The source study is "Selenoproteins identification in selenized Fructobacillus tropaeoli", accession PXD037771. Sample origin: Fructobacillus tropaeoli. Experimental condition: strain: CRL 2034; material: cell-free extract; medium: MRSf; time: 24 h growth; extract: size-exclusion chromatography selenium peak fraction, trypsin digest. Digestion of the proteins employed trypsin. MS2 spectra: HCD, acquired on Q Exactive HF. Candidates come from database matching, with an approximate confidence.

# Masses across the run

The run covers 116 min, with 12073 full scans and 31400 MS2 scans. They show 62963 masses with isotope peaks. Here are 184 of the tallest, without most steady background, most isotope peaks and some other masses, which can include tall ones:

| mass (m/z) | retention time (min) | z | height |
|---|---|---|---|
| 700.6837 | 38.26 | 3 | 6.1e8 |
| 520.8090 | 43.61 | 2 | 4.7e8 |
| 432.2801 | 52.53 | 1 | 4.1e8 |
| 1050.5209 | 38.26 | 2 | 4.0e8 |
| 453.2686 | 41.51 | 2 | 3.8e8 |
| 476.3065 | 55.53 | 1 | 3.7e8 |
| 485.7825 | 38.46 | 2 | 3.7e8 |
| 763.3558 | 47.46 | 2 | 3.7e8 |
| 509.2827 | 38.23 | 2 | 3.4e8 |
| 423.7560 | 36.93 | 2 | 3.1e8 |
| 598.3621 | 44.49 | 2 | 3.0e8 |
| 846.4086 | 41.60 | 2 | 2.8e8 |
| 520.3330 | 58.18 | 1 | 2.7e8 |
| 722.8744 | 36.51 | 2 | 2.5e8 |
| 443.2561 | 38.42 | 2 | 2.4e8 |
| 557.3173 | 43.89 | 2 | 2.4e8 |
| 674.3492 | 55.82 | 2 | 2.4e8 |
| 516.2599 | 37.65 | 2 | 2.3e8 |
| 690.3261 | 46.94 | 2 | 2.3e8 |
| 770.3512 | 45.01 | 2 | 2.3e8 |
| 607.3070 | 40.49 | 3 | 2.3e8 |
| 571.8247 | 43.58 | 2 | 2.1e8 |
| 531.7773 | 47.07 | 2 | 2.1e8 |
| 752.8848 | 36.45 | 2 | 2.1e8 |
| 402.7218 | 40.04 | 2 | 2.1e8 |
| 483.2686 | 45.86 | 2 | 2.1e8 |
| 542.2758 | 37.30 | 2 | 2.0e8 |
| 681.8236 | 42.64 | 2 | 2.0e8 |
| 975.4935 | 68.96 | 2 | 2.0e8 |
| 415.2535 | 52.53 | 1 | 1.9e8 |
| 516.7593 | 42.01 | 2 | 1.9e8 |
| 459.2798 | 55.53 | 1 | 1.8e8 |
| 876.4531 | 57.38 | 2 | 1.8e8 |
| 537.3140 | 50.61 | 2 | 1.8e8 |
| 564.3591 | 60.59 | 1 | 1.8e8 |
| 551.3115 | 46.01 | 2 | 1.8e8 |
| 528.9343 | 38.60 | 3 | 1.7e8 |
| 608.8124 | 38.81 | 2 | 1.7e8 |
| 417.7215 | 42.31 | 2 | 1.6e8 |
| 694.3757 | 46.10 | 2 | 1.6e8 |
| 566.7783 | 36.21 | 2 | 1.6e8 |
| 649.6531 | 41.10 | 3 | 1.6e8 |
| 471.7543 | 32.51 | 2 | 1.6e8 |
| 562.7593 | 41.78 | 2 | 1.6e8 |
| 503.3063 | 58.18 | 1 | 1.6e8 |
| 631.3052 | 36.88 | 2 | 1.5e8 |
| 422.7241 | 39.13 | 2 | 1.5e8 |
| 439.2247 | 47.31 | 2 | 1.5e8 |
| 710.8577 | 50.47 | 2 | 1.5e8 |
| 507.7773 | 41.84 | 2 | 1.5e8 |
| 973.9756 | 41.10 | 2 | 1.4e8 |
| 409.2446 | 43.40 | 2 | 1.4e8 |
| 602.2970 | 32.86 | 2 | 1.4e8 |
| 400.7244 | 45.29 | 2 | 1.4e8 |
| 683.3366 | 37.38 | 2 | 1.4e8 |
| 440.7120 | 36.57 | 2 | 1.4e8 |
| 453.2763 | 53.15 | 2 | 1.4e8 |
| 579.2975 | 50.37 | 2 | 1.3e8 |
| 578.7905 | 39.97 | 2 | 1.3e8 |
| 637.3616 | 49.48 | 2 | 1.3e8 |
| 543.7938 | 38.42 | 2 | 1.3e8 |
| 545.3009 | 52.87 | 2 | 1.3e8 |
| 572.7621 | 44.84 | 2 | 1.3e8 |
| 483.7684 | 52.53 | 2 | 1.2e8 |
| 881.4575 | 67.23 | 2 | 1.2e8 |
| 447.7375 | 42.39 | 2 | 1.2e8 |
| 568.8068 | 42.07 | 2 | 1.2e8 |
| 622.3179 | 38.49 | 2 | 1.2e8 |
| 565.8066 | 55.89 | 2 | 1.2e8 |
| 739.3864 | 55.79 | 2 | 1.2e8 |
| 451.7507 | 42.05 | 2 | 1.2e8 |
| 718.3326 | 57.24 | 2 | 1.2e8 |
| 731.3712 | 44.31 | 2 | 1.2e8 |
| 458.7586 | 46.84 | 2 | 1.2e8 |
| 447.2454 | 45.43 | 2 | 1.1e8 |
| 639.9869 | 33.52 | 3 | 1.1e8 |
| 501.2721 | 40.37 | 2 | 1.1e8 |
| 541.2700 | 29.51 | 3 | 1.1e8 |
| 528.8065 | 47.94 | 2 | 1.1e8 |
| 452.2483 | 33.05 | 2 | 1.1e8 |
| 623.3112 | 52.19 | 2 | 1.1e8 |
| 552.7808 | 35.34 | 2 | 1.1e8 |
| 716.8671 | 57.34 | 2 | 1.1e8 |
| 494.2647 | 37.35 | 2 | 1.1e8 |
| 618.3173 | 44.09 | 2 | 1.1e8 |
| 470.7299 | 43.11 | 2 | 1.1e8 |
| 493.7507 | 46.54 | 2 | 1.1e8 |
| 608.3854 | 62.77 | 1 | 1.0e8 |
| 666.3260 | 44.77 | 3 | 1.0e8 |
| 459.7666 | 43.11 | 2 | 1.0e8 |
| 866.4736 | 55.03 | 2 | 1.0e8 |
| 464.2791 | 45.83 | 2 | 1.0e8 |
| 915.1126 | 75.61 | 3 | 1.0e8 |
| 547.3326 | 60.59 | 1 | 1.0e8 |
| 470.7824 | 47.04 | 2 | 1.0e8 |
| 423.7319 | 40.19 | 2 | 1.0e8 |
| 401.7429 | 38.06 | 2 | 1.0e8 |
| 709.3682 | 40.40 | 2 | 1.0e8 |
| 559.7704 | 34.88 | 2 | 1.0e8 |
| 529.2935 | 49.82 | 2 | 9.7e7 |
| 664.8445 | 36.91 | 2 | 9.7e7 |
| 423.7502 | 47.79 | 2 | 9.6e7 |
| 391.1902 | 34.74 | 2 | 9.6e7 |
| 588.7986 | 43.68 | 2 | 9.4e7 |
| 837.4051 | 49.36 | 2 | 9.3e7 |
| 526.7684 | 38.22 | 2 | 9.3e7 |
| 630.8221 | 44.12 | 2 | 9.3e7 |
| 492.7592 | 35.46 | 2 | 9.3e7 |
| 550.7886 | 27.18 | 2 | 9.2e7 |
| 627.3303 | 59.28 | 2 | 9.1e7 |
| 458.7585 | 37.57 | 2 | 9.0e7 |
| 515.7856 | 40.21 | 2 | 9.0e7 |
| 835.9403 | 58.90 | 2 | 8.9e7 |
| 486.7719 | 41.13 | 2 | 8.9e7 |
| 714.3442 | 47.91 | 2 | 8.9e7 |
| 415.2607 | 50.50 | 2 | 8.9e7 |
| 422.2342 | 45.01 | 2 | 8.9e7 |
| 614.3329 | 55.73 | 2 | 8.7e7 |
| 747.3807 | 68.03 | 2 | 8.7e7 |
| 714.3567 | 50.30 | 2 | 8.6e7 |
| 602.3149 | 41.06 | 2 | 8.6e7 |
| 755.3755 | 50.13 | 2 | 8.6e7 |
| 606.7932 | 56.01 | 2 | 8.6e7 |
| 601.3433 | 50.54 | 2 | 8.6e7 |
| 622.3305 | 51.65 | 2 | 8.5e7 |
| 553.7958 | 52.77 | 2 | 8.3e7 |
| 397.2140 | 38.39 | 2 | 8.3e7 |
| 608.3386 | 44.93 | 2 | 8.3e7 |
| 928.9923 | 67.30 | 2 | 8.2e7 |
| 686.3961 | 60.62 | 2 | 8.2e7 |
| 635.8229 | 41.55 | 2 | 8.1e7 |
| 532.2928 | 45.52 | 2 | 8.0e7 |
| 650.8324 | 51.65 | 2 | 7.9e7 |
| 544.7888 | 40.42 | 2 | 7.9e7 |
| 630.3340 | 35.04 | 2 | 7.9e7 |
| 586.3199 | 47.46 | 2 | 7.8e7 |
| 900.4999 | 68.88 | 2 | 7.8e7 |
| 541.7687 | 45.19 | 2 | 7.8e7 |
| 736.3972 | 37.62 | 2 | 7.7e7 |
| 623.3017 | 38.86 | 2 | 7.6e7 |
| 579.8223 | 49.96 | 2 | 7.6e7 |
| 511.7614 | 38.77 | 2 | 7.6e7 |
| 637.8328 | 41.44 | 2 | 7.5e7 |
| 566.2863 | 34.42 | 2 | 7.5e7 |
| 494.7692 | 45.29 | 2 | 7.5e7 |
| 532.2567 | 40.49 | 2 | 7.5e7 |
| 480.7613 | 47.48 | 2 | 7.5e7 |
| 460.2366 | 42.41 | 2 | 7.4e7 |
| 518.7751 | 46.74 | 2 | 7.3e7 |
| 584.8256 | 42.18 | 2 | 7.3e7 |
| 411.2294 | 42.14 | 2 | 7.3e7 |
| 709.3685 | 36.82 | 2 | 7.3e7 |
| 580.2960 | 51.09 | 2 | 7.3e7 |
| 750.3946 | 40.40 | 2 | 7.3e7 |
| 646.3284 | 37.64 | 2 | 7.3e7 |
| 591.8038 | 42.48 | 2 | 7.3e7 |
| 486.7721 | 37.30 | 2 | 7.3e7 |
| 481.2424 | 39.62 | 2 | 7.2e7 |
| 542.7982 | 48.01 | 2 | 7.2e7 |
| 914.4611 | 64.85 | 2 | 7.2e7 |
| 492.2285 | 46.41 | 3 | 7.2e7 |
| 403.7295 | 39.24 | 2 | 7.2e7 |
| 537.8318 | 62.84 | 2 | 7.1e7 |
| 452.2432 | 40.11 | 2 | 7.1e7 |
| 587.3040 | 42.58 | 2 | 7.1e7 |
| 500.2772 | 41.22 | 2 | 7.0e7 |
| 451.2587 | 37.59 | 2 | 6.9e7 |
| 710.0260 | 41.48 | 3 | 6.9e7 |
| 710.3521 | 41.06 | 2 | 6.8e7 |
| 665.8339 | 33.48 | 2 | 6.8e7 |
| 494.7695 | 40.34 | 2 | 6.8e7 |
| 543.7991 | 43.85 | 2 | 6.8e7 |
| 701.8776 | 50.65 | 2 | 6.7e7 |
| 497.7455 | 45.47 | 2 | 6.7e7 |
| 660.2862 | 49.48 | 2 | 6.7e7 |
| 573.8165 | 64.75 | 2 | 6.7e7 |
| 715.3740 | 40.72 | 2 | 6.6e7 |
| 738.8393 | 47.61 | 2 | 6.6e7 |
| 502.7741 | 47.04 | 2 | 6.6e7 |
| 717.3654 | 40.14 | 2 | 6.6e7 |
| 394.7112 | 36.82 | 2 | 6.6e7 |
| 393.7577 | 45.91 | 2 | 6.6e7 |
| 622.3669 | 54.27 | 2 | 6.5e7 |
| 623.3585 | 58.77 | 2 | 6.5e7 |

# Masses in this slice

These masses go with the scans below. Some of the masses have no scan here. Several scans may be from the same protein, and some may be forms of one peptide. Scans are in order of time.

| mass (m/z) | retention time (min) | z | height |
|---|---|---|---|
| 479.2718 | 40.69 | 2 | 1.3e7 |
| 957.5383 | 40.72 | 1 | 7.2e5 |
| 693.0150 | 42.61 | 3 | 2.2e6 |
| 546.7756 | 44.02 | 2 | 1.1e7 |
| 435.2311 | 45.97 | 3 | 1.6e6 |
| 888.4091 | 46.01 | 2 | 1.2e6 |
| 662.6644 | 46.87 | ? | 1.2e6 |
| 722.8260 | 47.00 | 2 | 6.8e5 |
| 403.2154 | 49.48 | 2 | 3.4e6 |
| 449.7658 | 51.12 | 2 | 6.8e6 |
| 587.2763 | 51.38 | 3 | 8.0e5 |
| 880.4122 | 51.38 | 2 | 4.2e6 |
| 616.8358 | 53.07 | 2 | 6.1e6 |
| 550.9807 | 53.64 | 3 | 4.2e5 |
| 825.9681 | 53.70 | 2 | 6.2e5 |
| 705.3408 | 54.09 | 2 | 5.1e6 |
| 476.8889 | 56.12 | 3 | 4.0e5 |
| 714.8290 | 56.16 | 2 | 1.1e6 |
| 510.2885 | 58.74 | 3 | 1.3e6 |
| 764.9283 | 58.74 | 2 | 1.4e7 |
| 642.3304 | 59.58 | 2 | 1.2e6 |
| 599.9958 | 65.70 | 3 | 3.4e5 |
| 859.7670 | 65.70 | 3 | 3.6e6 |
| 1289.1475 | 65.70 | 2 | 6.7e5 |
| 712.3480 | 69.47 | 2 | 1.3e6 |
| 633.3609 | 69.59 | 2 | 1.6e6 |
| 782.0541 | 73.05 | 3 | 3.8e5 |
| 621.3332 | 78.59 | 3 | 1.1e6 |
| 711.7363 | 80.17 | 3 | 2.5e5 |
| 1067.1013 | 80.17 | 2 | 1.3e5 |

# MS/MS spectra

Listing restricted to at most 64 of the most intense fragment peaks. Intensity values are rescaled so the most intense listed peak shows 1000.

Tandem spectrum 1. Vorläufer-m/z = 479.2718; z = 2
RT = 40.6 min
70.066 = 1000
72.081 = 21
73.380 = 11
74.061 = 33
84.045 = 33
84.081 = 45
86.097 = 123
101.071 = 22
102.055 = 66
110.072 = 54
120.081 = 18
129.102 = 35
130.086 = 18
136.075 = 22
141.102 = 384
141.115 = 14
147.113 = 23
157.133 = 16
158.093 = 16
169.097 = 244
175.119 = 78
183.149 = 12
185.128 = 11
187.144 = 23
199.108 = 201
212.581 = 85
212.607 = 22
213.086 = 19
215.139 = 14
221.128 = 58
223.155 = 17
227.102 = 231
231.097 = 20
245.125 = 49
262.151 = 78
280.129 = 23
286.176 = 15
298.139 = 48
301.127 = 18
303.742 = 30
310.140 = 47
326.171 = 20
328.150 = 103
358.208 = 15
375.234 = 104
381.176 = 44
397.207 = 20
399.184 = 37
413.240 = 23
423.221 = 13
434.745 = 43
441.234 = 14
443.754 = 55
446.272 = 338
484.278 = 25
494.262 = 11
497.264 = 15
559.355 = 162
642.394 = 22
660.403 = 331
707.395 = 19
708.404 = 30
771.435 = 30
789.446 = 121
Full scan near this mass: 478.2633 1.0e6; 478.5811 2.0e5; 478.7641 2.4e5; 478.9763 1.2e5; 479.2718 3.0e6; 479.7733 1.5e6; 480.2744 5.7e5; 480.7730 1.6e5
Peak identities: 175.119 [y1+]; 262.151 [y2+]; 375.234 [y3+]; 446.272 [y4+]; 559.355 [y5+]; 660.403 [y6+]; 789.446 [y7+]; 443.754 [y8++]; 169.097 [b2+]; 298.139 [b3+]; 399.184 [b4+]; 158.093 [y1-NH3+]; 245.125 [y2-NH3+]; 358.208 [y3-NH3+]; 642.394 [y6-H2O+]; 771.435 [y7-H2O+]; 434.745 [y8-H2O++]; 280.129 [b3-H2O+]; 381.176 [b4-H2O+]; 494.262 [b5-H2O+]; 141.102 [a2+]; 157.133 [internal IA-CO]; 185.128 [internal IA]; 187.144 [internal TI-CO]; 199.108 [internal PE-CO]; 213.086 [internal ET-H2O]; 215.139 [internal TI]; 227.102 [internal PE]; 231.097 [internal ET]; 286.176 [internal TIA]; 310.140 [internal PET-H2O]; 328.150 [internal PET]; 441.234 [internal PETI]; 70.066 [imm(P)]; 74.061 [imm(T)]; 84.045 [imm(E-H2O)]; 86.097 [imm(L/I)]; 102.055 [imm(E)]
Best candidate: APETIAISR (confidence 0.99)

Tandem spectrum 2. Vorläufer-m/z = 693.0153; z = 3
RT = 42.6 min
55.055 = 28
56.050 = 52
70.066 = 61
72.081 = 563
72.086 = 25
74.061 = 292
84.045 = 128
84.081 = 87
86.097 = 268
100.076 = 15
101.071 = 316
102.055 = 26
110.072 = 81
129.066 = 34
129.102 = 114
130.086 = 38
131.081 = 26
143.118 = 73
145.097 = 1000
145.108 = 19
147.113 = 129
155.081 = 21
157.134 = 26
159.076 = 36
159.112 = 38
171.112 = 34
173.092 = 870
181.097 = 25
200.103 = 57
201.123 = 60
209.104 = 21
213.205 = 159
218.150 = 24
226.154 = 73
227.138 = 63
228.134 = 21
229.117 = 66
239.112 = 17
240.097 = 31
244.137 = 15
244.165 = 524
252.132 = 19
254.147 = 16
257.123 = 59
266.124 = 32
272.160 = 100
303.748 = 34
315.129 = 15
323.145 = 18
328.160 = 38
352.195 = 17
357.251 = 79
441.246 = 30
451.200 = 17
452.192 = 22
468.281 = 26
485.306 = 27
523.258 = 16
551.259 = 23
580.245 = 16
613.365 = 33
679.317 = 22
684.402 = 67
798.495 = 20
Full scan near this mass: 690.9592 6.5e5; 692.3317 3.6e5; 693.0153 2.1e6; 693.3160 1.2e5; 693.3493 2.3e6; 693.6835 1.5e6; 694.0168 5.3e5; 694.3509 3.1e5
Peak identities: 147.113 [y1+]; 74.061 [y1++]; 244.165 [y2+]; 357.251 [y3+]; 485.306 [y4+]; 613.365 [y5+]; 684.402 [y6+]; 173.092 [b2+]; 272.160 [b3+]; 129.102 [y1-H2O+]; 130.086 [y1-NH3+]; 226.154 [y2-H2O+]; 227.138 [y2-NH3+]; 468.281 [y4-NH3+]; 155.081 [b2-H2O+]; 254.147 [b3-H2O+]; 145.097 [a2+]; 143.118 [internal AV-CO]; 171.112 [internal AV]; 200.103 [internal AQ]; 201.123 [internal VE-CO]; 209.104 [internal AH]; 229.117 [internal VE]; 257.123 [internal QQ]; 266.124 [internal HQ]; 315.129 [internal ENA]; 323.145 [internal NAH]; 328.160 [internal AQQ]; 441.246 [internal LAQQ]; 70.066 [imm(P)]; 72.081 [imm(V)]; 84.045 [imm(E-H2O)]; 84.081 [imm(K-NH3)]; 86.097 [imm(L/I)]; 101.071 [imm(Q)]; 102.055 [imm(E)]; 110.072 [imm(H)]
Best candidate: TAVENAHQEQGDLAQQLPK (confidence 0.90)

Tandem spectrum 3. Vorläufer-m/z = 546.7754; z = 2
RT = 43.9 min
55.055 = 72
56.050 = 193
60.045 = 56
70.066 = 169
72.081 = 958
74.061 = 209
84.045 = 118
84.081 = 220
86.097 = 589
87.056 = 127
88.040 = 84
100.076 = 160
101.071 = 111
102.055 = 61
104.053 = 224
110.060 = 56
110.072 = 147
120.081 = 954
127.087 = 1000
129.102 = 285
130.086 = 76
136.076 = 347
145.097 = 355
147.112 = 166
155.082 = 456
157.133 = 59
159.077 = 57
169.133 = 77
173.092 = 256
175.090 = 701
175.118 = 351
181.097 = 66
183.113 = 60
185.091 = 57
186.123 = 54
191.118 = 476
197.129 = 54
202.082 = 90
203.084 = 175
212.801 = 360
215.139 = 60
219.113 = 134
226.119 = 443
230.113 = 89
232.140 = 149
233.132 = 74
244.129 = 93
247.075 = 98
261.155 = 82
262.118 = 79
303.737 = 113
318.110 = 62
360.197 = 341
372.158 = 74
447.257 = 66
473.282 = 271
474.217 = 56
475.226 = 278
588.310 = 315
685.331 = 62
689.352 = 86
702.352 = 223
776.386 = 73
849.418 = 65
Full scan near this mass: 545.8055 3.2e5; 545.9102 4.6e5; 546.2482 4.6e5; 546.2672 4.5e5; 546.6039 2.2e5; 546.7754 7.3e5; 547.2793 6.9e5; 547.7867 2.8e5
Peak identities: 175.118 [y1+]; 232.140 [y2+]; 360.197 [y3+]; 475.226 [y4+]; 588.310 [y5+]; 702.352 [y6+]; 849.418 [y7+]; 173.092 [b2+]; 244.129 [b3+]; 685.331 [y6-NH3+]; 155.082 [b2-H2O+]; 226.119 [b3-H2O+]; 145.097 [a2+]; 74.061 [imm(T)]; 84.045 [imm(Q-NH3)]; 86.097 [imm(L/I)]; 87.056 [imm(N)]; 88.040 [imm(D)]; 101.071 [imm(Q)]; 120.081 [imm(F)]
Best candidate: ATAFNLDQGR (confidence 0.99)

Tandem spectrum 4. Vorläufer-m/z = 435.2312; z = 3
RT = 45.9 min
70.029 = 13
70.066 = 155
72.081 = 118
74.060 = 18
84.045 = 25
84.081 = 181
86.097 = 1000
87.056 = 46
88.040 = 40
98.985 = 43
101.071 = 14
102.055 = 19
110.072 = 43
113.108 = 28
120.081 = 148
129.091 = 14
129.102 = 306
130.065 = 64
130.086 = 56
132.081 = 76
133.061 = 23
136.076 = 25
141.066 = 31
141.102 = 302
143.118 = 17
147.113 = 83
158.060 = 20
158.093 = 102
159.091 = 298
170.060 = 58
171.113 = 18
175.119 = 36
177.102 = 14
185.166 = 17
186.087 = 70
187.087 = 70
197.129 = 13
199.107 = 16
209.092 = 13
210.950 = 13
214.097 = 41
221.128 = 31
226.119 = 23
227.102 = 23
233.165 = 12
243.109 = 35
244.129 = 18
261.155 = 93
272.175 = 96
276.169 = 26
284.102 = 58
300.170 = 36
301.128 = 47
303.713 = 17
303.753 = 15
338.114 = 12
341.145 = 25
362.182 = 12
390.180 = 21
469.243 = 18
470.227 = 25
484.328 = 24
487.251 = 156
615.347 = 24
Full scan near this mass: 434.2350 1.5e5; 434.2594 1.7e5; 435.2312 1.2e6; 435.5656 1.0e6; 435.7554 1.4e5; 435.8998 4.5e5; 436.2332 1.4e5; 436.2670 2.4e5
Peak identities: 147.113 [y1+]; 74.060 [y1++]; 261.155 [y2+]; 487.251 [y4+]; 244.129 [y4++]; 615.347 [y5+]; 300.170 [b2+]; 129.102 [y1-H2O+]; 130.086 [y1-NH3+]; 187.087 [y3-NH3++]; 469.243 [y4-H2O+]; 470.227 [y4-NH3+]; 272.175 [a2+]; 158.093 [internal NA-CO]; 186.087 [internal NA]; 199.107 [internal PE-CO]; 209.092 [internal PE-H2O]; 227.102 [internal PE]; 243.109 [internal NAG]; 276.169 [internal FK]; 301.128 [internal WN]; 341.145 [internal PEN]; 390.180 [internal NAGF]; 70.066 [imm(P)]; 84.045 [imm(E-H2O)]; 84.081 [imm(K-NH3)]; 86.097 [imm(L/I)]; 87.056 [imm(N)]; 102.055 [imm(E)]; 120.081 [imm(F)]; 159.091 [imm(W)]
Best candidate: LWNAGFKPENK (confidence 0.98)

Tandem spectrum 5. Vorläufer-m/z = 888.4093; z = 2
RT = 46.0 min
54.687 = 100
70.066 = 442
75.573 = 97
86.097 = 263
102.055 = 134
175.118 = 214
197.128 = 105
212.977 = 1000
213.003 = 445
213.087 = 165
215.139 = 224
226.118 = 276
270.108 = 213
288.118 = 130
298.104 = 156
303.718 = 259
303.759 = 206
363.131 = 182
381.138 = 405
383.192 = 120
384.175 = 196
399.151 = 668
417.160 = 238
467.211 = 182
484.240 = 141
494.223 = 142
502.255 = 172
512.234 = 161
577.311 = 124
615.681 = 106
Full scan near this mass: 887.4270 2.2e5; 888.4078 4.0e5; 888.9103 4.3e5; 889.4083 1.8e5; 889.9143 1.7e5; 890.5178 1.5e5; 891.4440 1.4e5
Peak identities: 175.118 [y1+]; 577.311 [y5+]; 417.160 [b4+]; 298.104 [b3-H2O+]; 399.151 [b4-H2O+]; 512.234 [b5-H2O+]; 102.055 [a1+]; 288.118 [a3+]; 70.066 [imm(P)]; 86.097 [imm(L/I)]
Best candidate: EGETLPQGEEEAM[Oxidation]ALR (confidence 0.60)

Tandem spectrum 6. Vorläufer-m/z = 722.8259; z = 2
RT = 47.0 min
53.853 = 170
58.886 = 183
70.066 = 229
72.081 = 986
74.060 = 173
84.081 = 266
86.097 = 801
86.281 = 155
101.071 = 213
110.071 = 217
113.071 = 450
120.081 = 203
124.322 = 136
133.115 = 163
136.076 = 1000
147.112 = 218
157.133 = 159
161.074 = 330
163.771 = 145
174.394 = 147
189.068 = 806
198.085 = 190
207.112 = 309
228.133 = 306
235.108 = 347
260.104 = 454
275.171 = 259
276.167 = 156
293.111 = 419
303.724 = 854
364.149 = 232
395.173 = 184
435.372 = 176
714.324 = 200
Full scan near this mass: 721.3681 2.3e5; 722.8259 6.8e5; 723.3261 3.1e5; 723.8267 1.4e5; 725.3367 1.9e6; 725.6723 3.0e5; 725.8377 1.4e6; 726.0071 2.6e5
Peak identities: 147.112 [y1+]; 275.171 [y2+]; 189.068 [b2+]; 260.104 [b3+]; 161.074 [a2+]; 714.324 [precursor-NH3++]; 364.149 [internal AYE]; 74.060 [imm(T)]; 84.081 [imm(K-NH3)]; 86.097 [imm(L/I)]; 101.071 [imm(Q)]; 136.076 [imm(Y)]
Best candidate: GMAYELAAM[Oxidation]TDQK (confidence 0.90)

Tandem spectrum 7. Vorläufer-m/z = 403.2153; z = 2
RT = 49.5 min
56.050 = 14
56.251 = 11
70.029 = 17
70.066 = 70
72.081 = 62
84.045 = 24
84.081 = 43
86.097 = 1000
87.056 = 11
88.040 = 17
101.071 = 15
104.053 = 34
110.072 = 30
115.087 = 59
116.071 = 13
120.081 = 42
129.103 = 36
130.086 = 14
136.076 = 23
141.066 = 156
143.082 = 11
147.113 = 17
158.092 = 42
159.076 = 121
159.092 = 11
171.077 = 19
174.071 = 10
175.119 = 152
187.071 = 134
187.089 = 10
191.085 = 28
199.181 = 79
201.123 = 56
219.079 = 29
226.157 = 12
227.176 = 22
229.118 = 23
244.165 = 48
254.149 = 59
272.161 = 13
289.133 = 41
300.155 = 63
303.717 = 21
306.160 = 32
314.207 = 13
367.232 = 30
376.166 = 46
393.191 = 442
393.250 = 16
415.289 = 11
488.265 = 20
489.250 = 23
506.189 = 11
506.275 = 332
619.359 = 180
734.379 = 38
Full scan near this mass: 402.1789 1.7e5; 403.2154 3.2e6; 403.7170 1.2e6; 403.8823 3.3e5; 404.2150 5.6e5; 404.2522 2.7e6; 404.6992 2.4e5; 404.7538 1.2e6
Peak identities: 175.119 [y1+]; 306.160 [y2+]; 393.191 [y3+]; 506.275 [y4+]; 619.359 [y5+]; 734.379 [y6+]; 187.071 [b2+]; 300.155 [b3+]; 158.092 [y1-NH3+]; 289.133 [y2-NH3+]; 376.166 [y3-NH3+]; 488.265 [y4-H2O+]; 489.250 [y4-NH3+]; 159.076 [a2+]; 272.161 [a3+]; 191.085 [internal SM-CO]; 199.181 [internal LL-CO]; 201.123 [internal LS]; 219.079 [internal SM]; 227.176 [internal LL]; 229.118 [internal DL]; 314.207 [internal LLS]; 86.097 [imm(L/I)]; 88.040 [imm(D)]; 104.053 [imm(M)]
Best candidate: ADLLSMR (confidence 0.99)

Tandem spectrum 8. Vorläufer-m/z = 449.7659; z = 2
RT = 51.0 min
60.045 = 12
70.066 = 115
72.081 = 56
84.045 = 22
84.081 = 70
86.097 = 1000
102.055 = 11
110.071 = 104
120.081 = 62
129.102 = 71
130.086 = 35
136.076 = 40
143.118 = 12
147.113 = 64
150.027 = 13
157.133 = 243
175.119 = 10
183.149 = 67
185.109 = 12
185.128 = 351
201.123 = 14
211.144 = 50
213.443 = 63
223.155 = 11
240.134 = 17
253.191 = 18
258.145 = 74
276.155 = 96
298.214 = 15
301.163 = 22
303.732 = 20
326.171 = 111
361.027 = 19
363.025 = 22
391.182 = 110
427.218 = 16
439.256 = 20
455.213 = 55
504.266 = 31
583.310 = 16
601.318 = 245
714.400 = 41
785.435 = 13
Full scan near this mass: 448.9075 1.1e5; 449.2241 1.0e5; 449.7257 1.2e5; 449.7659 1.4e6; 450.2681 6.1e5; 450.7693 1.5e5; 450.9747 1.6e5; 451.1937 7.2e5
Peak identities: 147.113 [y1+]; 276.155 [y2+]; 391.182 [y3+]; 504.266 [y4+]; 601.318 [y5+]; 301.163 [y5++]; 714.400 [y6+]; 785.435 [y7+]; 185.128 [b2+]; 298.214 [b3+]; 129.102 [y1-H2O+]; 130.086 [y1-NH3+]; 258.145 [y2-H2O+]; 583.310 [y5-H2O+]; 157.133 [a2+]; 183.149 [internal LP-CO]; 211.144 [internal LP]; 326.171 [internal PID]; 439.256 [internal LPID]; 455.213 [internal PIDE]; 70.066 [imm(P)]; 84.045 [imm(E-H2O)]; 84.081 [imm(K-NH3)]; 86.097 [imm(L/I)]; 102.055 [imm(E)]
Best candidate: LALPIDEK (confidence 0.99)

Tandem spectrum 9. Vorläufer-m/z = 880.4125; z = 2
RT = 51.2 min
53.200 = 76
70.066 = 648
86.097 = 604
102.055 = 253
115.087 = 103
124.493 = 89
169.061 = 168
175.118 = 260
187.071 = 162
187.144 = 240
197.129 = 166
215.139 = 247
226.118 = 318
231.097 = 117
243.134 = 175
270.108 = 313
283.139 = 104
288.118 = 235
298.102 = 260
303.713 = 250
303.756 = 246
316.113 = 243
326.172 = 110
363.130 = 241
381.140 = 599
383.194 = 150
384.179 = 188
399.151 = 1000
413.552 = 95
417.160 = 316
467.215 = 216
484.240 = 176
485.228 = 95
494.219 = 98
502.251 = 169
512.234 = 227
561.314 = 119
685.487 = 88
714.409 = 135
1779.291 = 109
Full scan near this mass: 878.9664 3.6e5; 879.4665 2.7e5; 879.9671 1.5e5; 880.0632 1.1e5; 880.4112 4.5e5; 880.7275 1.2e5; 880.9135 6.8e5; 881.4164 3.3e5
Peak identities: 175.118 [y1+]; 561.314 [y5+]; 187.071 [b2+]; 316.113 [b3+]; 417.160 [b4+]; 169.061 [b2-H2O+]; 298.102 [b3-H2O+]; 399.151 [b4-H2O+]; 512.234 [b5-H2O+]; 102.055 [a1+]; 288.118 [a3+]; 187.144 [internal TL-CO]; 197.129 [internal TL-H2O]; 215.139 [internal TL]; 226.118 [internal PQ]; 231.097 [internal ET]; 283.139 [internal PQG]; 70.066 [imm(P)]; 86.097 [imm(L/I)]
Best candidate: EGETLPQGEEEAMALR (confidence 0.90)

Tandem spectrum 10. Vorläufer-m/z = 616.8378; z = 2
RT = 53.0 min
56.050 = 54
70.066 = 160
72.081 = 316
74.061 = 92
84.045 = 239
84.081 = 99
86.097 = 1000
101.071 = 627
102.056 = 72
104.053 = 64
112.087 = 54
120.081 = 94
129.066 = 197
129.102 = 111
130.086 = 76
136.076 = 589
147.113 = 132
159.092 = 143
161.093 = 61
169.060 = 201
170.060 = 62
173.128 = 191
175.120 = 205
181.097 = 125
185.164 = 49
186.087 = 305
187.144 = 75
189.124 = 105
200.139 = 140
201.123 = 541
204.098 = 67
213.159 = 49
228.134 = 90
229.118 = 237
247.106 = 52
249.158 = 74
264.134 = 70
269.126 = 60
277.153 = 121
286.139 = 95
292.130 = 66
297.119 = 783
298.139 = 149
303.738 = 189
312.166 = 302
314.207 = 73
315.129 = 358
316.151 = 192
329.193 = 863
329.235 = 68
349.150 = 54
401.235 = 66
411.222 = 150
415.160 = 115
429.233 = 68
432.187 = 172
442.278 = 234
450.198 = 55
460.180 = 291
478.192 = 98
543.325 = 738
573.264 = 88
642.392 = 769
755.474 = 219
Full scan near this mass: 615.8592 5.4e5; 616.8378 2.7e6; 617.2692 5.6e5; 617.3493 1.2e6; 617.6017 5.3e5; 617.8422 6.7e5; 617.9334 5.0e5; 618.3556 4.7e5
Peak identities: 175.120 [y1+]; 329.193 [y3+]; 442.278 [y4+]; 543.325 [y5+]; 642.392 [y6+]; 755.474 [y7+]; 315.129 [b3+]; 478.192 [b4+]; 312.166 [y3-NH3+]; 169.060 [b2-H2O+]; 297.119 [b3-H2O+]; 460.180 [b4-H2O+]; 573.264 [b5-H2O+]; 102.056 [a1+]; 450.198 [a4+]; 173.128 [internal VT-CO]; 185.164 [internal LV-CO]; 186.087 [internal GQ]; 201.123 [internal VT]; 213.159 [internal LV]; 249.158 [internal YL-CO]; 264.134 [internal QY-CO]; 277.153 [internal YL]; 292.130 [internal QY]; 314.207 [internal LVT]; 349.150 [internal GQY]; 70.066 [imm(P)]; 72.081 [imm(V)]; 74.061 [imm(T)]; 84.045 [imm(E-H2O)]; 86.097 [imm(L/I)]; 101.071 [imm(Q)]; 112.087 [imm(R-NH3)]; 136.076 [imm(Y)]
Best candidate: EGQYLVTIPGR (confidence 0.99)

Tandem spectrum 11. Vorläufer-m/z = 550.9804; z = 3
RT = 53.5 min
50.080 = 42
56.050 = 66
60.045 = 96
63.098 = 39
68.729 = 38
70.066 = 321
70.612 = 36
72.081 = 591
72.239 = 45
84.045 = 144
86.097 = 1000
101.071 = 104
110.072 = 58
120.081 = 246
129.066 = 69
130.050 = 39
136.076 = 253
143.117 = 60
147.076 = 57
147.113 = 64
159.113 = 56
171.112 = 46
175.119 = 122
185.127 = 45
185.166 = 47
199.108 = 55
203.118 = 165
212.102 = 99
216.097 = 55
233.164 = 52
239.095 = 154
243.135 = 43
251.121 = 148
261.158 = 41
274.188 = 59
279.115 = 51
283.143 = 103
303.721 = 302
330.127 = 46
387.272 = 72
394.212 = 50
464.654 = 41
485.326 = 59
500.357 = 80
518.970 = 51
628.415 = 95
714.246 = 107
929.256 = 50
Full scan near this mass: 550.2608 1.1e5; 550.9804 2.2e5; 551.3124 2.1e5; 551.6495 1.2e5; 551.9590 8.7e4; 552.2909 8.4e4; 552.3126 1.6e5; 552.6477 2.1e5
Peak identities: 175.119 [y1+]; 274.188 [y2+]; 387.272 [y3+]; 500.357 [y4+]; 628.415 [y5+]; 101.071 [a1+]; 129.066 [internal AG]; 143.117 [internal VA-CO]; 171.112 [internal VA]; 212.102 [internal PN]; 60.045 [imm(S)]; 70.066 [imm(P)]; 72.081 [imm(V)]; 84.045 [imm(Q-NH3)]; 86.097 [imm(L/I)]
Best candidate: QQPNLSVAGQQIIVR (confidence 0.90)

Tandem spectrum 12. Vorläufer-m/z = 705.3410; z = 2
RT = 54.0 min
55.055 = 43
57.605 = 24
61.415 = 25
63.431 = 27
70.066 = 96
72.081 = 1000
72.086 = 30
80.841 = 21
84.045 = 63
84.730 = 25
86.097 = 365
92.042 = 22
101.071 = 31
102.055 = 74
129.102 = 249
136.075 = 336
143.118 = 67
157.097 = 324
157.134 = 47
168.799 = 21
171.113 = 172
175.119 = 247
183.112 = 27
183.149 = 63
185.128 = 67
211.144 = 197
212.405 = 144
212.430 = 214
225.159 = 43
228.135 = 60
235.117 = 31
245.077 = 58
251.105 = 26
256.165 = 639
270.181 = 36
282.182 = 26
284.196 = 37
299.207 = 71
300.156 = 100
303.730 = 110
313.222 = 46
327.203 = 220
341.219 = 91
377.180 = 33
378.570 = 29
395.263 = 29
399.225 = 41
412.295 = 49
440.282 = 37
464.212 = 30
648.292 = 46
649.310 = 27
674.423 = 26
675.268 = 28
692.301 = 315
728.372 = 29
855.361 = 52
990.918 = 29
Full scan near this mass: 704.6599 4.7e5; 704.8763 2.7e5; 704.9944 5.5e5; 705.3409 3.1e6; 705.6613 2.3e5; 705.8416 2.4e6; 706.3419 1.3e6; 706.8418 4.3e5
Peak identities: 175.119 [y1+]; 377.180 [y3+]; 464.212 [y4+]; 692.301 [y6+]; 855.361 [y7+]; 157.097 [b2+]; 256.165 [b3+]; 327.203 [b4+]; 440.282 [b5+]; 675.268 [y6-NH3+]; 129.102 [a2+]; 299.207 [a4+]; 143.118 [internal VA-CO]; 157.134 [internal AL-CO]; 171.113 [internal VA]; 185.128 [internal AL]; 270.181 [internal VVA]; 284.196 [internal VAL]; 300.156 [internal ALD]; 399.225 [internal VALD]; 70.066 [imm(P)]; 72.081 [imm(V)]; 86.097 [imm(L/I)]; 136.075 [imm(Y)]
Best candidate: GVVALDYPMSSDR (confidence 0.99)

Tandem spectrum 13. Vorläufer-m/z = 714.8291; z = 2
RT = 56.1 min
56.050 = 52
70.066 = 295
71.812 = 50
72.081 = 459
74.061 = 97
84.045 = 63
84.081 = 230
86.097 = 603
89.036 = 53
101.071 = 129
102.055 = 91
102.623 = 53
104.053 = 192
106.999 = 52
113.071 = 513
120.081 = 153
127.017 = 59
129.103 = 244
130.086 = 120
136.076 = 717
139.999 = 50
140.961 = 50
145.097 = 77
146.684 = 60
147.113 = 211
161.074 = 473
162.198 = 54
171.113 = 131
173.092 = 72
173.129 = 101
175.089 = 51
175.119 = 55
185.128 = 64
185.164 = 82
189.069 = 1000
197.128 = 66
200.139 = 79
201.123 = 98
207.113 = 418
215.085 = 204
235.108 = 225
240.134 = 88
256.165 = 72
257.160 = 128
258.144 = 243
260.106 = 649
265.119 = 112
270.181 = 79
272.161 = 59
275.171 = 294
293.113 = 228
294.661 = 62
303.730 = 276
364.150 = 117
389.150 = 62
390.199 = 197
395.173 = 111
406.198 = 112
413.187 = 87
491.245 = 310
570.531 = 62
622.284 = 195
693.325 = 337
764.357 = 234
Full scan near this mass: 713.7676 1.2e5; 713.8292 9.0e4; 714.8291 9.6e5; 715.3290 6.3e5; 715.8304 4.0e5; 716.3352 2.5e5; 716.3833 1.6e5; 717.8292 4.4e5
Against scan 6, the neutral mass is about 15.99 Da lighter. Shared peaks include scan 6's b2+, b3+, y1+ and y2+.
Peak identities: 147.113 [y1+]; 275.171 [y2+]; 390.199 [y3+]; 491.245 [y4+]; 622.284 [y5+]; 693.325 [y6+]; 764.357 [y7+]; 189.069 [b2+]; 260.106 [b3+]; 129.103 [y1-H2O+]; 130.086 [y1-NH3+]; 257.160 [y2-H2O+]; 258.144 [y2-NH3+]; 161.074 [a2+]; 185.128 [internal LA]; 207.113 [internal AY-CO]; 235.108 [internal AY]; 256.165 [internal LAA]; 265.119 [internal YE-CO]; 293.113 [internal YE]; 364.150 [internal AYE]; 406.198 [internal YEL]; 74.061 [imm(T)]; 84.045 [imm(E-H2O)]; 84.081 [imm(K-NH3)]; 86.097 [imm(L/I)]; 101.071 [imm(Q)]; 102.055 [imm(E)]; 104.053 [imm(M)]; 136.076 [imm(Y)]
Best candidate: GMAYELAAMTDQK (confidence 0.99)

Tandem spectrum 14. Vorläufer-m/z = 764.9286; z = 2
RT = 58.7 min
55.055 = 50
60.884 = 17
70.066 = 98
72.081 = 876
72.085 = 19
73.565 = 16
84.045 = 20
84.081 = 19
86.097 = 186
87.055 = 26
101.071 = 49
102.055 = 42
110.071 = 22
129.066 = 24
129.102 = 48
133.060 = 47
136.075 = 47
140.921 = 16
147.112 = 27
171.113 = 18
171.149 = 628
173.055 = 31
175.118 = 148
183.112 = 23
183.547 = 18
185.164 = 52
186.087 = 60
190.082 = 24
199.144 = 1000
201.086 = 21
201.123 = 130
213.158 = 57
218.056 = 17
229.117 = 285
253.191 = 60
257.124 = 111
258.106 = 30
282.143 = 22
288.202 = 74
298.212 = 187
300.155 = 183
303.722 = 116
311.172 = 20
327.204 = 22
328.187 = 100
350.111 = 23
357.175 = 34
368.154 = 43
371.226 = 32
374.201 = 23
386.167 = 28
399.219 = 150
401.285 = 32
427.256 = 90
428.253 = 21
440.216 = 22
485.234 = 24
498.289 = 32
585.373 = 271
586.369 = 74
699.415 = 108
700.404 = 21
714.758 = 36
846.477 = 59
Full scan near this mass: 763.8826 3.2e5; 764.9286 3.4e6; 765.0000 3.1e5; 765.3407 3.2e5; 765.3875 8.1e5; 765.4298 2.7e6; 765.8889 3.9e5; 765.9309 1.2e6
Peak identities: 175.118 [y1+]; 288.202 [y2+]; 401.285 [y3+]; 585.373 [y5+]; 699.415 [y6+]; 846.477 [y7+]; 199.144 [b2+]; 298.212 [b3+]; 427.256 [b4+]; 498.289 [b5+]; 171.149 [a2+]; 129.066 [internal AG]; 183.112 [internal SL-H2O]; 186.087 [internal GQ]; 201.086 [internal EA]; 201.123 [internal SL]; 229.117 [internal VE]; 257.124 [internal AGQ]; 258.106 [internal EAG]; 282.143 [internal VEA-H2O]; 300.155 [internal VEA]; 328.187 [internal VVE]; 357.175 [internal VEAG]; 386.167 [internal EAGQ]; 70.066 [imm(P)]; 72.081 [imm(V)]; 84.045 [imm(E-H2O)]; 86.097 [imm(L/I)]; 87.055 [imm(N)]; 101.071 [imm(Q)]; 102.055 [imm(E)]
Best candidate: VVVEAGQFNPSLLR (confidence 0.99)

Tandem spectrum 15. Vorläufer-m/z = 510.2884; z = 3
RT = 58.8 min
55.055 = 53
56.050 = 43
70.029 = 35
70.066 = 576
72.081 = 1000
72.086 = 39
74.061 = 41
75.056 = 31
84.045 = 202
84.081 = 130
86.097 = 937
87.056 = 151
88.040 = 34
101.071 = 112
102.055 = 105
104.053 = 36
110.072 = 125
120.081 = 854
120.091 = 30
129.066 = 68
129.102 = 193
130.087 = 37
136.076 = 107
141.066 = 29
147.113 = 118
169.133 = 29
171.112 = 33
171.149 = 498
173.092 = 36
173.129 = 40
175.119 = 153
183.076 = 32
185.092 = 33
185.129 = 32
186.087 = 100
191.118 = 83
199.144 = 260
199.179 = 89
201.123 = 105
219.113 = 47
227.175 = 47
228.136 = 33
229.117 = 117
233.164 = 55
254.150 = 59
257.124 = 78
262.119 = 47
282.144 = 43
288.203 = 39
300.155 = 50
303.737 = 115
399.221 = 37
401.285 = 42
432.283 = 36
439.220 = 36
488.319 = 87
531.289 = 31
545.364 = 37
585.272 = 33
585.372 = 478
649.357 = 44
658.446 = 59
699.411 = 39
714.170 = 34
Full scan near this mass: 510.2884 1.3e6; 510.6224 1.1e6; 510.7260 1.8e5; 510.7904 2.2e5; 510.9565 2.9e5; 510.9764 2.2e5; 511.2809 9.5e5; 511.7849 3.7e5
Same neutral mass as scan 14, at another charge and at about the same time. Recurring here: scan 14's b2+, y1+, y2+, y3+, y5+ and y6+.
Peak identities: 175.119 [y1+]; 288.203 [y2+]; 401.285 [y3+]; 488.319 [y4+]; 585.372 [y5+]; 699.411 [y6+]; 199.144 [b2+]; 171.149 [a2+]; 129.066 [internal AG]; 173.129 [internal SL-CO]; 185.092 [internal PS]; 186.087 [internal GQ]; 199.179 [internal LL-CO]; 201.123 [internal SL]; 227.175 [internal LL]; 229.117 [internal VE]; 257.124 [internal AGQ]; 262.119 [internal FN]; 282.144 [internal VEA-H2O]; 300.155 [internal VEA]; 399.221 [internal VVEA]; 70.066 [imm(P)]; 72.081 [imm(V)]; 84.045 [imm(E-H2O)]; 86.097 [imm(L/I)]; 87.056 [imm(N)]; 101.071 [imm(Q)]; 102.055 [imm(E)]; 120.081 [imm(F)]
Best candidate: VVVEAGQFNPSLLR (confidence 0.99)

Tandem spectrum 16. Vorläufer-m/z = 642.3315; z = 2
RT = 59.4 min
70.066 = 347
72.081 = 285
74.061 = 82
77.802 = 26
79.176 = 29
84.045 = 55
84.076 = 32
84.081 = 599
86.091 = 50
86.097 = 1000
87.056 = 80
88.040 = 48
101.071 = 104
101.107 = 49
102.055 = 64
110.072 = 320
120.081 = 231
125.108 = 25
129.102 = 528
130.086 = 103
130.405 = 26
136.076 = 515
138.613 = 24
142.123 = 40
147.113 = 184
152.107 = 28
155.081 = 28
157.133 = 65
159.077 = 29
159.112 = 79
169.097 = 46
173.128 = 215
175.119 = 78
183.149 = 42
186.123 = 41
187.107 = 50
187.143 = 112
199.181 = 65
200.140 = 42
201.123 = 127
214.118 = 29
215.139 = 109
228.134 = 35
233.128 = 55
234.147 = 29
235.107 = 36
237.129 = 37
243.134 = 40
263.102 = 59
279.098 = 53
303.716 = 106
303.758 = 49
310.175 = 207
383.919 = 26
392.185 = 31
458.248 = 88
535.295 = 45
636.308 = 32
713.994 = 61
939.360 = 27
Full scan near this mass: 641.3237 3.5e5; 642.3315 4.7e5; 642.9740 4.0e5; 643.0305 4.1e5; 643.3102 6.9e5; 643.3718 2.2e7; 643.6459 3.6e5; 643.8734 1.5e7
Peak identities: none
Best candidate: unassigned

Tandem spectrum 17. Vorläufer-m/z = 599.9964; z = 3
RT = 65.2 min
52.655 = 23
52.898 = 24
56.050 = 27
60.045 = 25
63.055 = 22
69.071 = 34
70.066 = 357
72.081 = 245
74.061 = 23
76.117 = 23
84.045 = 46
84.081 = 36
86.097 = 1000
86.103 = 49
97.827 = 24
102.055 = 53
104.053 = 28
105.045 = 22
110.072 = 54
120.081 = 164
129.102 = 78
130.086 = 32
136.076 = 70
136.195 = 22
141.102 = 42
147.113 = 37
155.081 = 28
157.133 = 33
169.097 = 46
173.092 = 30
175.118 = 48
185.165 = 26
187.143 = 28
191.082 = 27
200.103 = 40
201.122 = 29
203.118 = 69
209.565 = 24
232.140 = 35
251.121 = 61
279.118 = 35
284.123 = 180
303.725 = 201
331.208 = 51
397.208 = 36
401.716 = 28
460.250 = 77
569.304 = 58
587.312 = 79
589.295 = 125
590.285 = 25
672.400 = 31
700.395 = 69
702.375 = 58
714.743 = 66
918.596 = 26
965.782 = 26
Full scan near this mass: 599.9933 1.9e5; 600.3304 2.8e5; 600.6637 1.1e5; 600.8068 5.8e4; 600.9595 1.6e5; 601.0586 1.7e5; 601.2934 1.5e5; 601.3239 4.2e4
Peak identities: 175.118 [y1+]; 232.140 [y2+]; 331.208 [y3+]; 460.250 [y4+]; 589.295 [y5+]; 702.375 [y6+]; 587.312 [b5+]; 700.395 [b6+]; 569.304 [b5-H2O+]; 672.400 [a6+]; 141.102 [internal PA-CO]; 169.097 [internal PA]; 284.123 [internal PAD]; 397.208 [internal IPAD]; 70.066 [imm(P)]; 72.081 [imm(V)]; 74.061 [imm(T)]; 84.045 [imm(E-H2O)]; 86.097 [imm(L/I)]; 102.055 [imm(E)]
Best candidate: RTDLTIPADLIEEVGR (confidence 0.99)

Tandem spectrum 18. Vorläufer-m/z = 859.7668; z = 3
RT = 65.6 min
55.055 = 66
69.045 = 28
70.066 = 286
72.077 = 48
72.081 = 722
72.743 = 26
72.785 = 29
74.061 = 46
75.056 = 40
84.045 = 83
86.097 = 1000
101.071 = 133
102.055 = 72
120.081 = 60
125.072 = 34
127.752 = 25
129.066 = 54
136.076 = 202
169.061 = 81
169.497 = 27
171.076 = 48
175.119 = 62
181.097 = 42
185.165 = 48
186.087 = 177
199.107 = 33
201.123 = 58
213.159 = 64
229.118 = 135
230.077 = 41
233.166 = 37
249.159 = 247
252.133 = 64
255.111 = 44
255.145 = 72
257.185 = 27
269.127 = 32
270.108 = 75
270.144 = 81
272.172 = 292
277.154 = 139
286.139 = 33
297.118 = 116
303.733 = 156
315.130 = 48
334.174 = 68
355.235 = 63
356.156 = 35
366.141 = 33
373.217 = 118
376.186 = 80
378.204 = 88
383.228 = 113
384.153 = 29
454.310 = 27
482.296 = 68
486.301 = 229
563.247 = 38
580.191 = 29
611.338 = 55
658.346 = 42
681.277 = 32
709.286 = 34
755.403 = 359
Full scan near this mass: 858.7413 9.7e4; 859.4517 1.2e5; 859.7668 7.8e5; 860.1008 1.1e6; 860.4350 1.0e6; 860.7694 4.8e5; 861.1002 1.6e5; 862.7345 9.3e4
Peak identities: 175.119 [y1+]; 272.172 [y2+]; 373.217 [y3+]; 486.301 [y4+]; 658.346 [y6+]; 755.403 [y7+]; 378.204 [y7++]; 277.154 [b2+]; 334.174 [b3+]; 255.145 [y2-NH3+]; 709.286 [b6-NH3+]; 249.159 [a2+]; 181.097 [internal PT-H2O]; 185.165 [internal LV-CO]; 186.087 [internal GQ]; 199.107 [internal PT]; 201.123 [internal VE-CO]; 213.159 [internal LV]; 229.118 [internal VE]; 230.077 [internal DN]; 252.133 [internal PTA-H2O]; 270.108 [internal PGD]; 270.144 [internal PTA]; 286.139 [internal VEG]; 297.118 [internal EGQ-H2O]; 315.130 [internal EGQ]; 383.228 [internal LPTA]; 384.153 [internal YGY]; 482.296 [internal PTALV]; 611.338 [internal PTALVE]; 70.066 [imm(P)]; 72.081 [imm(V)]; 74.061 [imm(T)]; 84.045 [imm(E-H2O)]; 86.097 [imm(L/I)]; 101.071 [imm(Q)]; 102.055 [imm(E)]; 136.076 [imm(Y)]
Best candidate: LYGYDNLPTALVEGQSTPGDLTPR (confidence 0.90)

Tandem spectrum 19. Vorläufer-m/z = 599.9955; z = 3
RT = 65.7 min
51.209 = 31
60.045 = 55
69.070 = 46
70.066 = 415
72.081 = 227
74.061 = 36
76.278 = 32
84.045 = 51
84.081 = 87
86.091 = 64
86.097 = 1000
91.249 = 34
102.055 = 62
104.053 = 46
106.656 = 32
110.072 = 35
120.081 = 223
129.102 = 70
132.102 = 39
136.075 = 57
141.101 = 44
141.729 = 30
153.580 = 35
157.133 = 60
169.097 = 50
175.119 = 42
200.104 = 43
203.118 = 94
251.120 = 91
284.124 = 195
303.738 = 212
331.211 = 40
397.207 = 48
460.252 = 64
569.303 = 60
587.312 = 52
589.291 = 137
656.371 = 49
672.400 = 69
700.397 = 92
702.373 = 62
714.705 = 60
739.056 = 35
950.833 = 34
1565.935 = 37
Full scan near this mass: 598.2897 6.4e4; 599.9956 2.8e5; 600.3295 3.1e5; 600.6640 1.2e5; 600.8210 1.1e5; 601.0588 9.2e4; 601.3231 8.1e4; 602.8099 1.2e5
Same precursor as scan 17 and at about the same time. Shared peaks include that scan's b5+, b6+, y1+, y3+, y4+, y5+ and y6+.
Peak identities: 175.119 [y1+]; 331.211 [y3+]; 460.252 [y4+]; 589.291 [y5+]; 702.373 [y6+]; 587.312 [b5+]; 700.397 [b6+]; 569.303 [b5-H2O+]; 672.400 [a6+]; 141.101 [internal PA-CO]; 169.097 [internal PA]; 284.124 [internal PAD]; 397.207 [internal IPAD]; 70.066 [imm(P)]; 72.081 [imm(V)]; 74.061 [imm(T)]; 84.045 [imm(E-H2O)]; 86.097 [imm(L/I)]; 102.055 [imm(E)]
Best candidate: RTDLTIPADLIEEVGR (confidence 0.90)

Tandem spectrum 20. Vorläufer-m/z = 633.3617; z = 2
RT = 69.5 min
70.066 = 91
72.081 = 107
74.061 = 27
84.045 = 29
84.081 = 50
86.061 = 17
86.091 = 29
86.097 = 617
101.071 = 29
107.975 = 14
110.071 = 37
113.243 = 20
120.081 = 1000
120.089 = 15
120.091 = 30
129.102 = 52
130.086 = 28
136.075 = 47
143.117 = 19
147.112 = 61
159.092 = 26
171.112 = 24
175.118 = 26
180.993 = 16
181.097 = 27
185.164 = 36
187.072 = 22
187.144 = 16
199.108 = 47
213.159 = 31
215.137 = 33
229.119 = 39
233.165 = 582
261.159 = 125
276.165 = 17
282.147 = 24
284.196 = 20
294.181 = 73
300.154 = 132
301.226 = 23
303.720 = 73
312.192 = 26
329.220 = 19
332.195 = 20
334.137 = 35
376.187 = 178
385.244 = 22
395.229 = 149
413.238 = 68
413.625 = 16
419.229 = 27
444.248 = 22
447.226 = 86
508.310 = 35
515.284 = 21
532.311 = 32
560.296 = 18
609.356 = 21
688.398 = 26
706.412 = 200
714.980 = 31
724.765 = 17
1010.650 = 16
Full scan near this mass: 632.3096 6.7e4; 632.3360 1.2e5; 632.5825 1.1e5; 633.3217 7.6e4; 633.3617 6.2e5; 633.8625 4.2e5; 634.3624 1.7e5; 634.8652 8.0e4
Peak identities: 147.112 [y1+]; 294.181 [y2+]; 395.229 [y3+]; 508.310 [y4+]; 609.356 [y5+]; 706.412 [y6+]; 261.159 [b2+]; 376.187 [b3+]; 447.226 [b4+]; 129.102 [y1-H2O+]; 130.086 [y1-NH3+]; 688.398 [y6-H2O+]; 233.165 [a2+]; 419.229 [a4+]; 171.112 [internal PT-CO]; 181.097 [internal PT-H2O]; 187.072 [internal DA]; 187.144 [internal TL-CO]; 199.108 [internal PT]; 215.137 [internal TL]; 229.119 [internal LD]; 300.154 [internal LDA]; 312.192 [internal LPT]; 413.238 [internal LDAL]; 70.066 [imm(P)]; 74.061 [imm(T)]; 84.081 [imm(K-NH3)]; 86.097 [imm(L/I)]; 120.081 [imm(F)]
Best candidate: FLDALPTLTFK (confidence 0.99)

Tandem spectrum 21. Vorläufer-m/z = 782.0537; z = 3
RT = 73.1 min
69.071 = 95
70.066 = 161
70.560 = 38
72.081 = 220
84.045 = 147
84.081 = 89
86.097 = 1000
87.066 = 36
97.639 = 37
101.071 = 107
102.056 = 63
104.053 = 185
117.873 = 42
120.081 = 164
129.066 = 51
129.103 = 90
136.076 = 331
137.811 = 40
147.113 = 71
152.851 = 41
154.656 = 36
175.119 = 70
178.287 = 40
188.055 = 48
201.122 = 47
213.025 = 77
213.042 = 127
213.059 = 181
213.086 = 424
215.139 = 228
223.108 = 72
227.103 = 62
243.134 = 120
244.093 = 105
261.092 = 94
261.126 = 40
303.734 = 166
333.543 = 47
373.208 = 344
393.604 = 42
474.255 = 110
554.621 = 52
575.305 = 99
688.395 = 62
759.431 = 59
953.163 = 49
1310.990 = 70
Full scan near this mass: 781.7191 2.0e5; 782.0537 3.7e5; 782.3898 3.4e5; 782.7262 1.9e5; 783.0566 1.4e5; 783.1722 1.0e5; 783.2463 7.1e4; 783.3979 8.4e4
Peak identities: 147.113 [y1+]; 373.208 [y3+]; 474.255 [y4+]; 575.305 [y5+]; 688.395 [y6+]; 759.431 [y7+]; 243.134 [b2+]; 129.103 [y1-H2O+]; 102.056 [a1+]; 215.139 [a2+]; 201.122 [internal SL]; 227.103 [internal PE]; 244.093 [internal DQ]; 261.092 [internal ME]; 70.066 [imm(P)]; 84.045 [imm(E-H2O)]; 84.081 [imm(K-NH3)]; 86.097 [imm(L/I)]; 101.071 [imm(Q)]; 104.053 [imm(M)]; 120.081 [imm(F)]; 136.076 [imm(Y)]
Best candidate: EIMESLGFDQAISYALTTPEK isolated at M+1 (confidence 0.90)

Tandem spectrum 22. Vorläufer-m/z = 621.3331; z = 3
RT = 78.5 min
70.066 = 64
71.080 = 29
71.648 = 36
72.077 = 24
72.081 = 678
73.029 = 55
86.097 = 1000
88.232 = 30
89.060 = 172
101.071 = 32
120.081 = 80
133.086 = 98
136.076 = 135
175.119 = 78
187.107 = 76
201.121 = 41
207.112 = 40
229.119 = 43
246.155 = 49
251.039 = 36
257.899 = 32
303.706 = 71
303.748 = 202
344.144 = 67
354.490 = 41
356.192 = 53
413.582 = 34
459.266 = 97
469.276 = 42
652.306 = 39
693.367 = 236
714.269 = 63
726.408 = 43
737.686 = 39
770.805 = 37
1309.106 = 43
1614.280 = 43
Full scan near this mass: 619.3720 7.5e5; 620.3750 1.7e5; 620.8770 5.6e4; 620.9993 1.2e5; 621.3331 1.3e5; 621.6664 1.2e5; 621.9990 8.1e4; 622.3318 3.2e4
Peak identities: 175.119 [y1+]; 246.155 [y2+]; 459.266 [y4+]; 693.367 [y6+]; 356.192 [b3+]; 469.276 [b4+]; 726.408 [b7+]; 101.071 [a1+]; 201.121 [internal LS]; 229.119 [internal LD]; 344.144 [internal LDD]; 72.081 [imm(V)]; 86.097 [imm(L/I)]; 136.076 [imm(Y)]
Best candidate: QNLLSGLLDDVAYNVAR isolated at M+1 (confidence 0.90)

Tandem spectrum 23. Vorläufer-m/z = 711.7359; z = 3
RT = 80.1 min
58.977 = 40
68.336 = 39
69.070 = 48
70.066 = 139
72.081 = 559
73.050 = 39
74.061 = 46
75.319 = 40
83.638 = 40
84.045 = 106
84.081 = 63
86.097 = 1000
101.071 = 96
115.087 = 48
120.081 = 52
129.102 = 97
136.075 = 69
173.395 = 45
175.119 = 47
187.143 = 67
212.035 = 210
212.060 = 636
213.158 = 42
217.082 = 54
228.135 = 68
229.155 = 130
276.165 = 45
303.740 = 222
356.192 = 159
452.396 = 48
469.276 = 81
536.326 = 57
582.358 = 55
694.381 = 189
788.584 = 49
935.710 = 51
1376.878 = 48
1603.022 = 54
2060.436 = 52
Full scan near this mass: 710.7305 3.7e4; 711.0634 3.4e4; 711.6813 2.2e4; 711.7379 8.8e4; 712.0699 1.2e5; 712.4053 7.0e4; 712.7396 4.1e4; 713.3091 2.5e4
Peak identities: 175.119 [y1+]; 276.165 [y2+]; 536.326 [y4+]; 694.381 [y6+]; 228.135 [b2+]; 356.192 [b3+]; 469.276 [b4+]; 582.358 [b5+]; 217.082 [internal TD]; 72.081 [imm(V)]; 74.061 [imm(T)]; 84.045 [imm(Q-NH3)]; 86.097 [imm(L/I)]; 101.071 [imm(Q)]; 120.081 [imm(F)]
Best candidate: INQILGTDLSVATISAIFTR (confidence 0.90)

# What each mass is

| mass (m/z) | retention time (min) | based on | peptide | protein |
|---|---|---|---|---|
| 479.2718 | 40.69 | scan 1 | APETIAISR | pheT |
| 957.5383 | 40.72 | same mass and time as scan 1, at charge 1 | APETIAISR | pheT |
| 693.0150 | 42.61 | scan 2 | TAVENAHQEQGDLAQQLPK | Conserved extracellular matrix binding protein (A0A3F3GY40) |
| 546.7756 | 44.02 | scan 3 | ATAFNLDQGR | pheT |
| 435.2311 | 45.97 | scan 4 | LWNAGFKPENK | pheT |
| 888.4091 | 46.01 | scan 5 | EGETLPQGEEEAM[Oxidation]ALR (uncertain) | pheT, if the peptide is right |
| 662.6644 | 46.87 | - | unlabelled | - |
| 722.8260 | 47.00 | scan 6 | GMAYELAAM[Oxidation]TDQK | pheT |
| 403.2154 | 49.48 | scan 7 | ADLLSMR | pheT |
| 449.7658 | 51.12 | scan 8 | LALPIDEK | pheT |
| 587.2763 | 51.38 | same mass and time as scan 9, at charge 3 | EGETLPQGEEEAMALR | pheT |
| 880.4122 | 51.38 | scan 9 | EGETLPQGEEEAMALR | pheT |
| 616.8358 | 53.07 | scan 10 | EGQYLVTIPGR | pheT |
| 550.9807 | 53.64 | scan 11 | QQPNLSVAGQQIIVR | Conserved extracellular matrix binding protein (A0A3F3GY40) |
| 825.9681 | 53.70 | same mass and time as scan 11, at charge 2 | QQPNLSVAGQQIIVR | Conserved extracellular matrix binding protein (A0A3F3GY40) |
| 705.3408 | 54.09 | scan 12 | GVVALDYPMSSDR | pheT |
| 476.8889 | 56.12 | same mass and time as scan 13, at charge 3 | GMAYELAAMTDQK | pheT |
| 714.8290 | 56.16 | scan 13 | GMAYELAAMTDQK | pheT |
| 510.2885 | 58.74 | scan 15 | VVVEAGQFNPSLLR | pheT |
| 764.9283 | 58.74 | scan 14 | VVVEAGQFNPSLLR | pheT |
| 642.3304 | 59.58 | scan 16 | unlabelled | - |
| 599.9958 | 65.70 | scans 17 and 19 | RTDLTIPADLIEEVGR | pheT |
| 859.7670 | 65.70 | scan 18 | LYGYDNLPTALVEGQSTPGDLTPR | pheT |
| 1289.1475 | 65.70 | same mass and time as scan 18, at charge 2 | LYGYDNLPTALVEGQSTPGDLTPR | pheT |
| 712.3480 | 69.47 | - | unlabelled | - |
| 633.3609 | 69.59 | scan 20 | FLDALPTLTFK | Conserved extracellular matrix binding protein (A0A3F3GY40) |
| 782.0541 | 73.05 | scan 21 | EIMESLGFDQAISYALTTPEK isolated at M+1 | pheT |
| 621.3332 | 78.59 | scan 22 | QNLLSGLLDDVAYNVAR isolated at M+1 | pheT |
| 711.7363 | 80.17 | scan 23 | INQILGTDLSVATISAIFTR | pheT |
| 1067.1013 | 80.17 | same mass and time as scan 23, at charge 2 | INQILGTDLSVATISAIFTR | pheT |

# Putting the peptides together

- Scans 1, 3, 4, 6, 7, 8, 9, 10, 12, 13, 14, 15, 17, 18, 19, 21, 22 and 23: 15 peptides of Phenylalanine--tRNA ligase beta subunit (pheT, A0A3F3H4E8). These scans cover residues 184-203, 255-265, 301-316, 350-363, 420-428, 431-509, 518-561 and 566-582 of its 818 residues. Scan 5 may belong here too.
- Scans 2, 11 and 20: 3 peptides of Conserved extracellular matrix binding protein (FTRO_0010590, A0A3F3GY40). These scans cover residues 46-60, 170-180 and 248-266 of its 392 residues.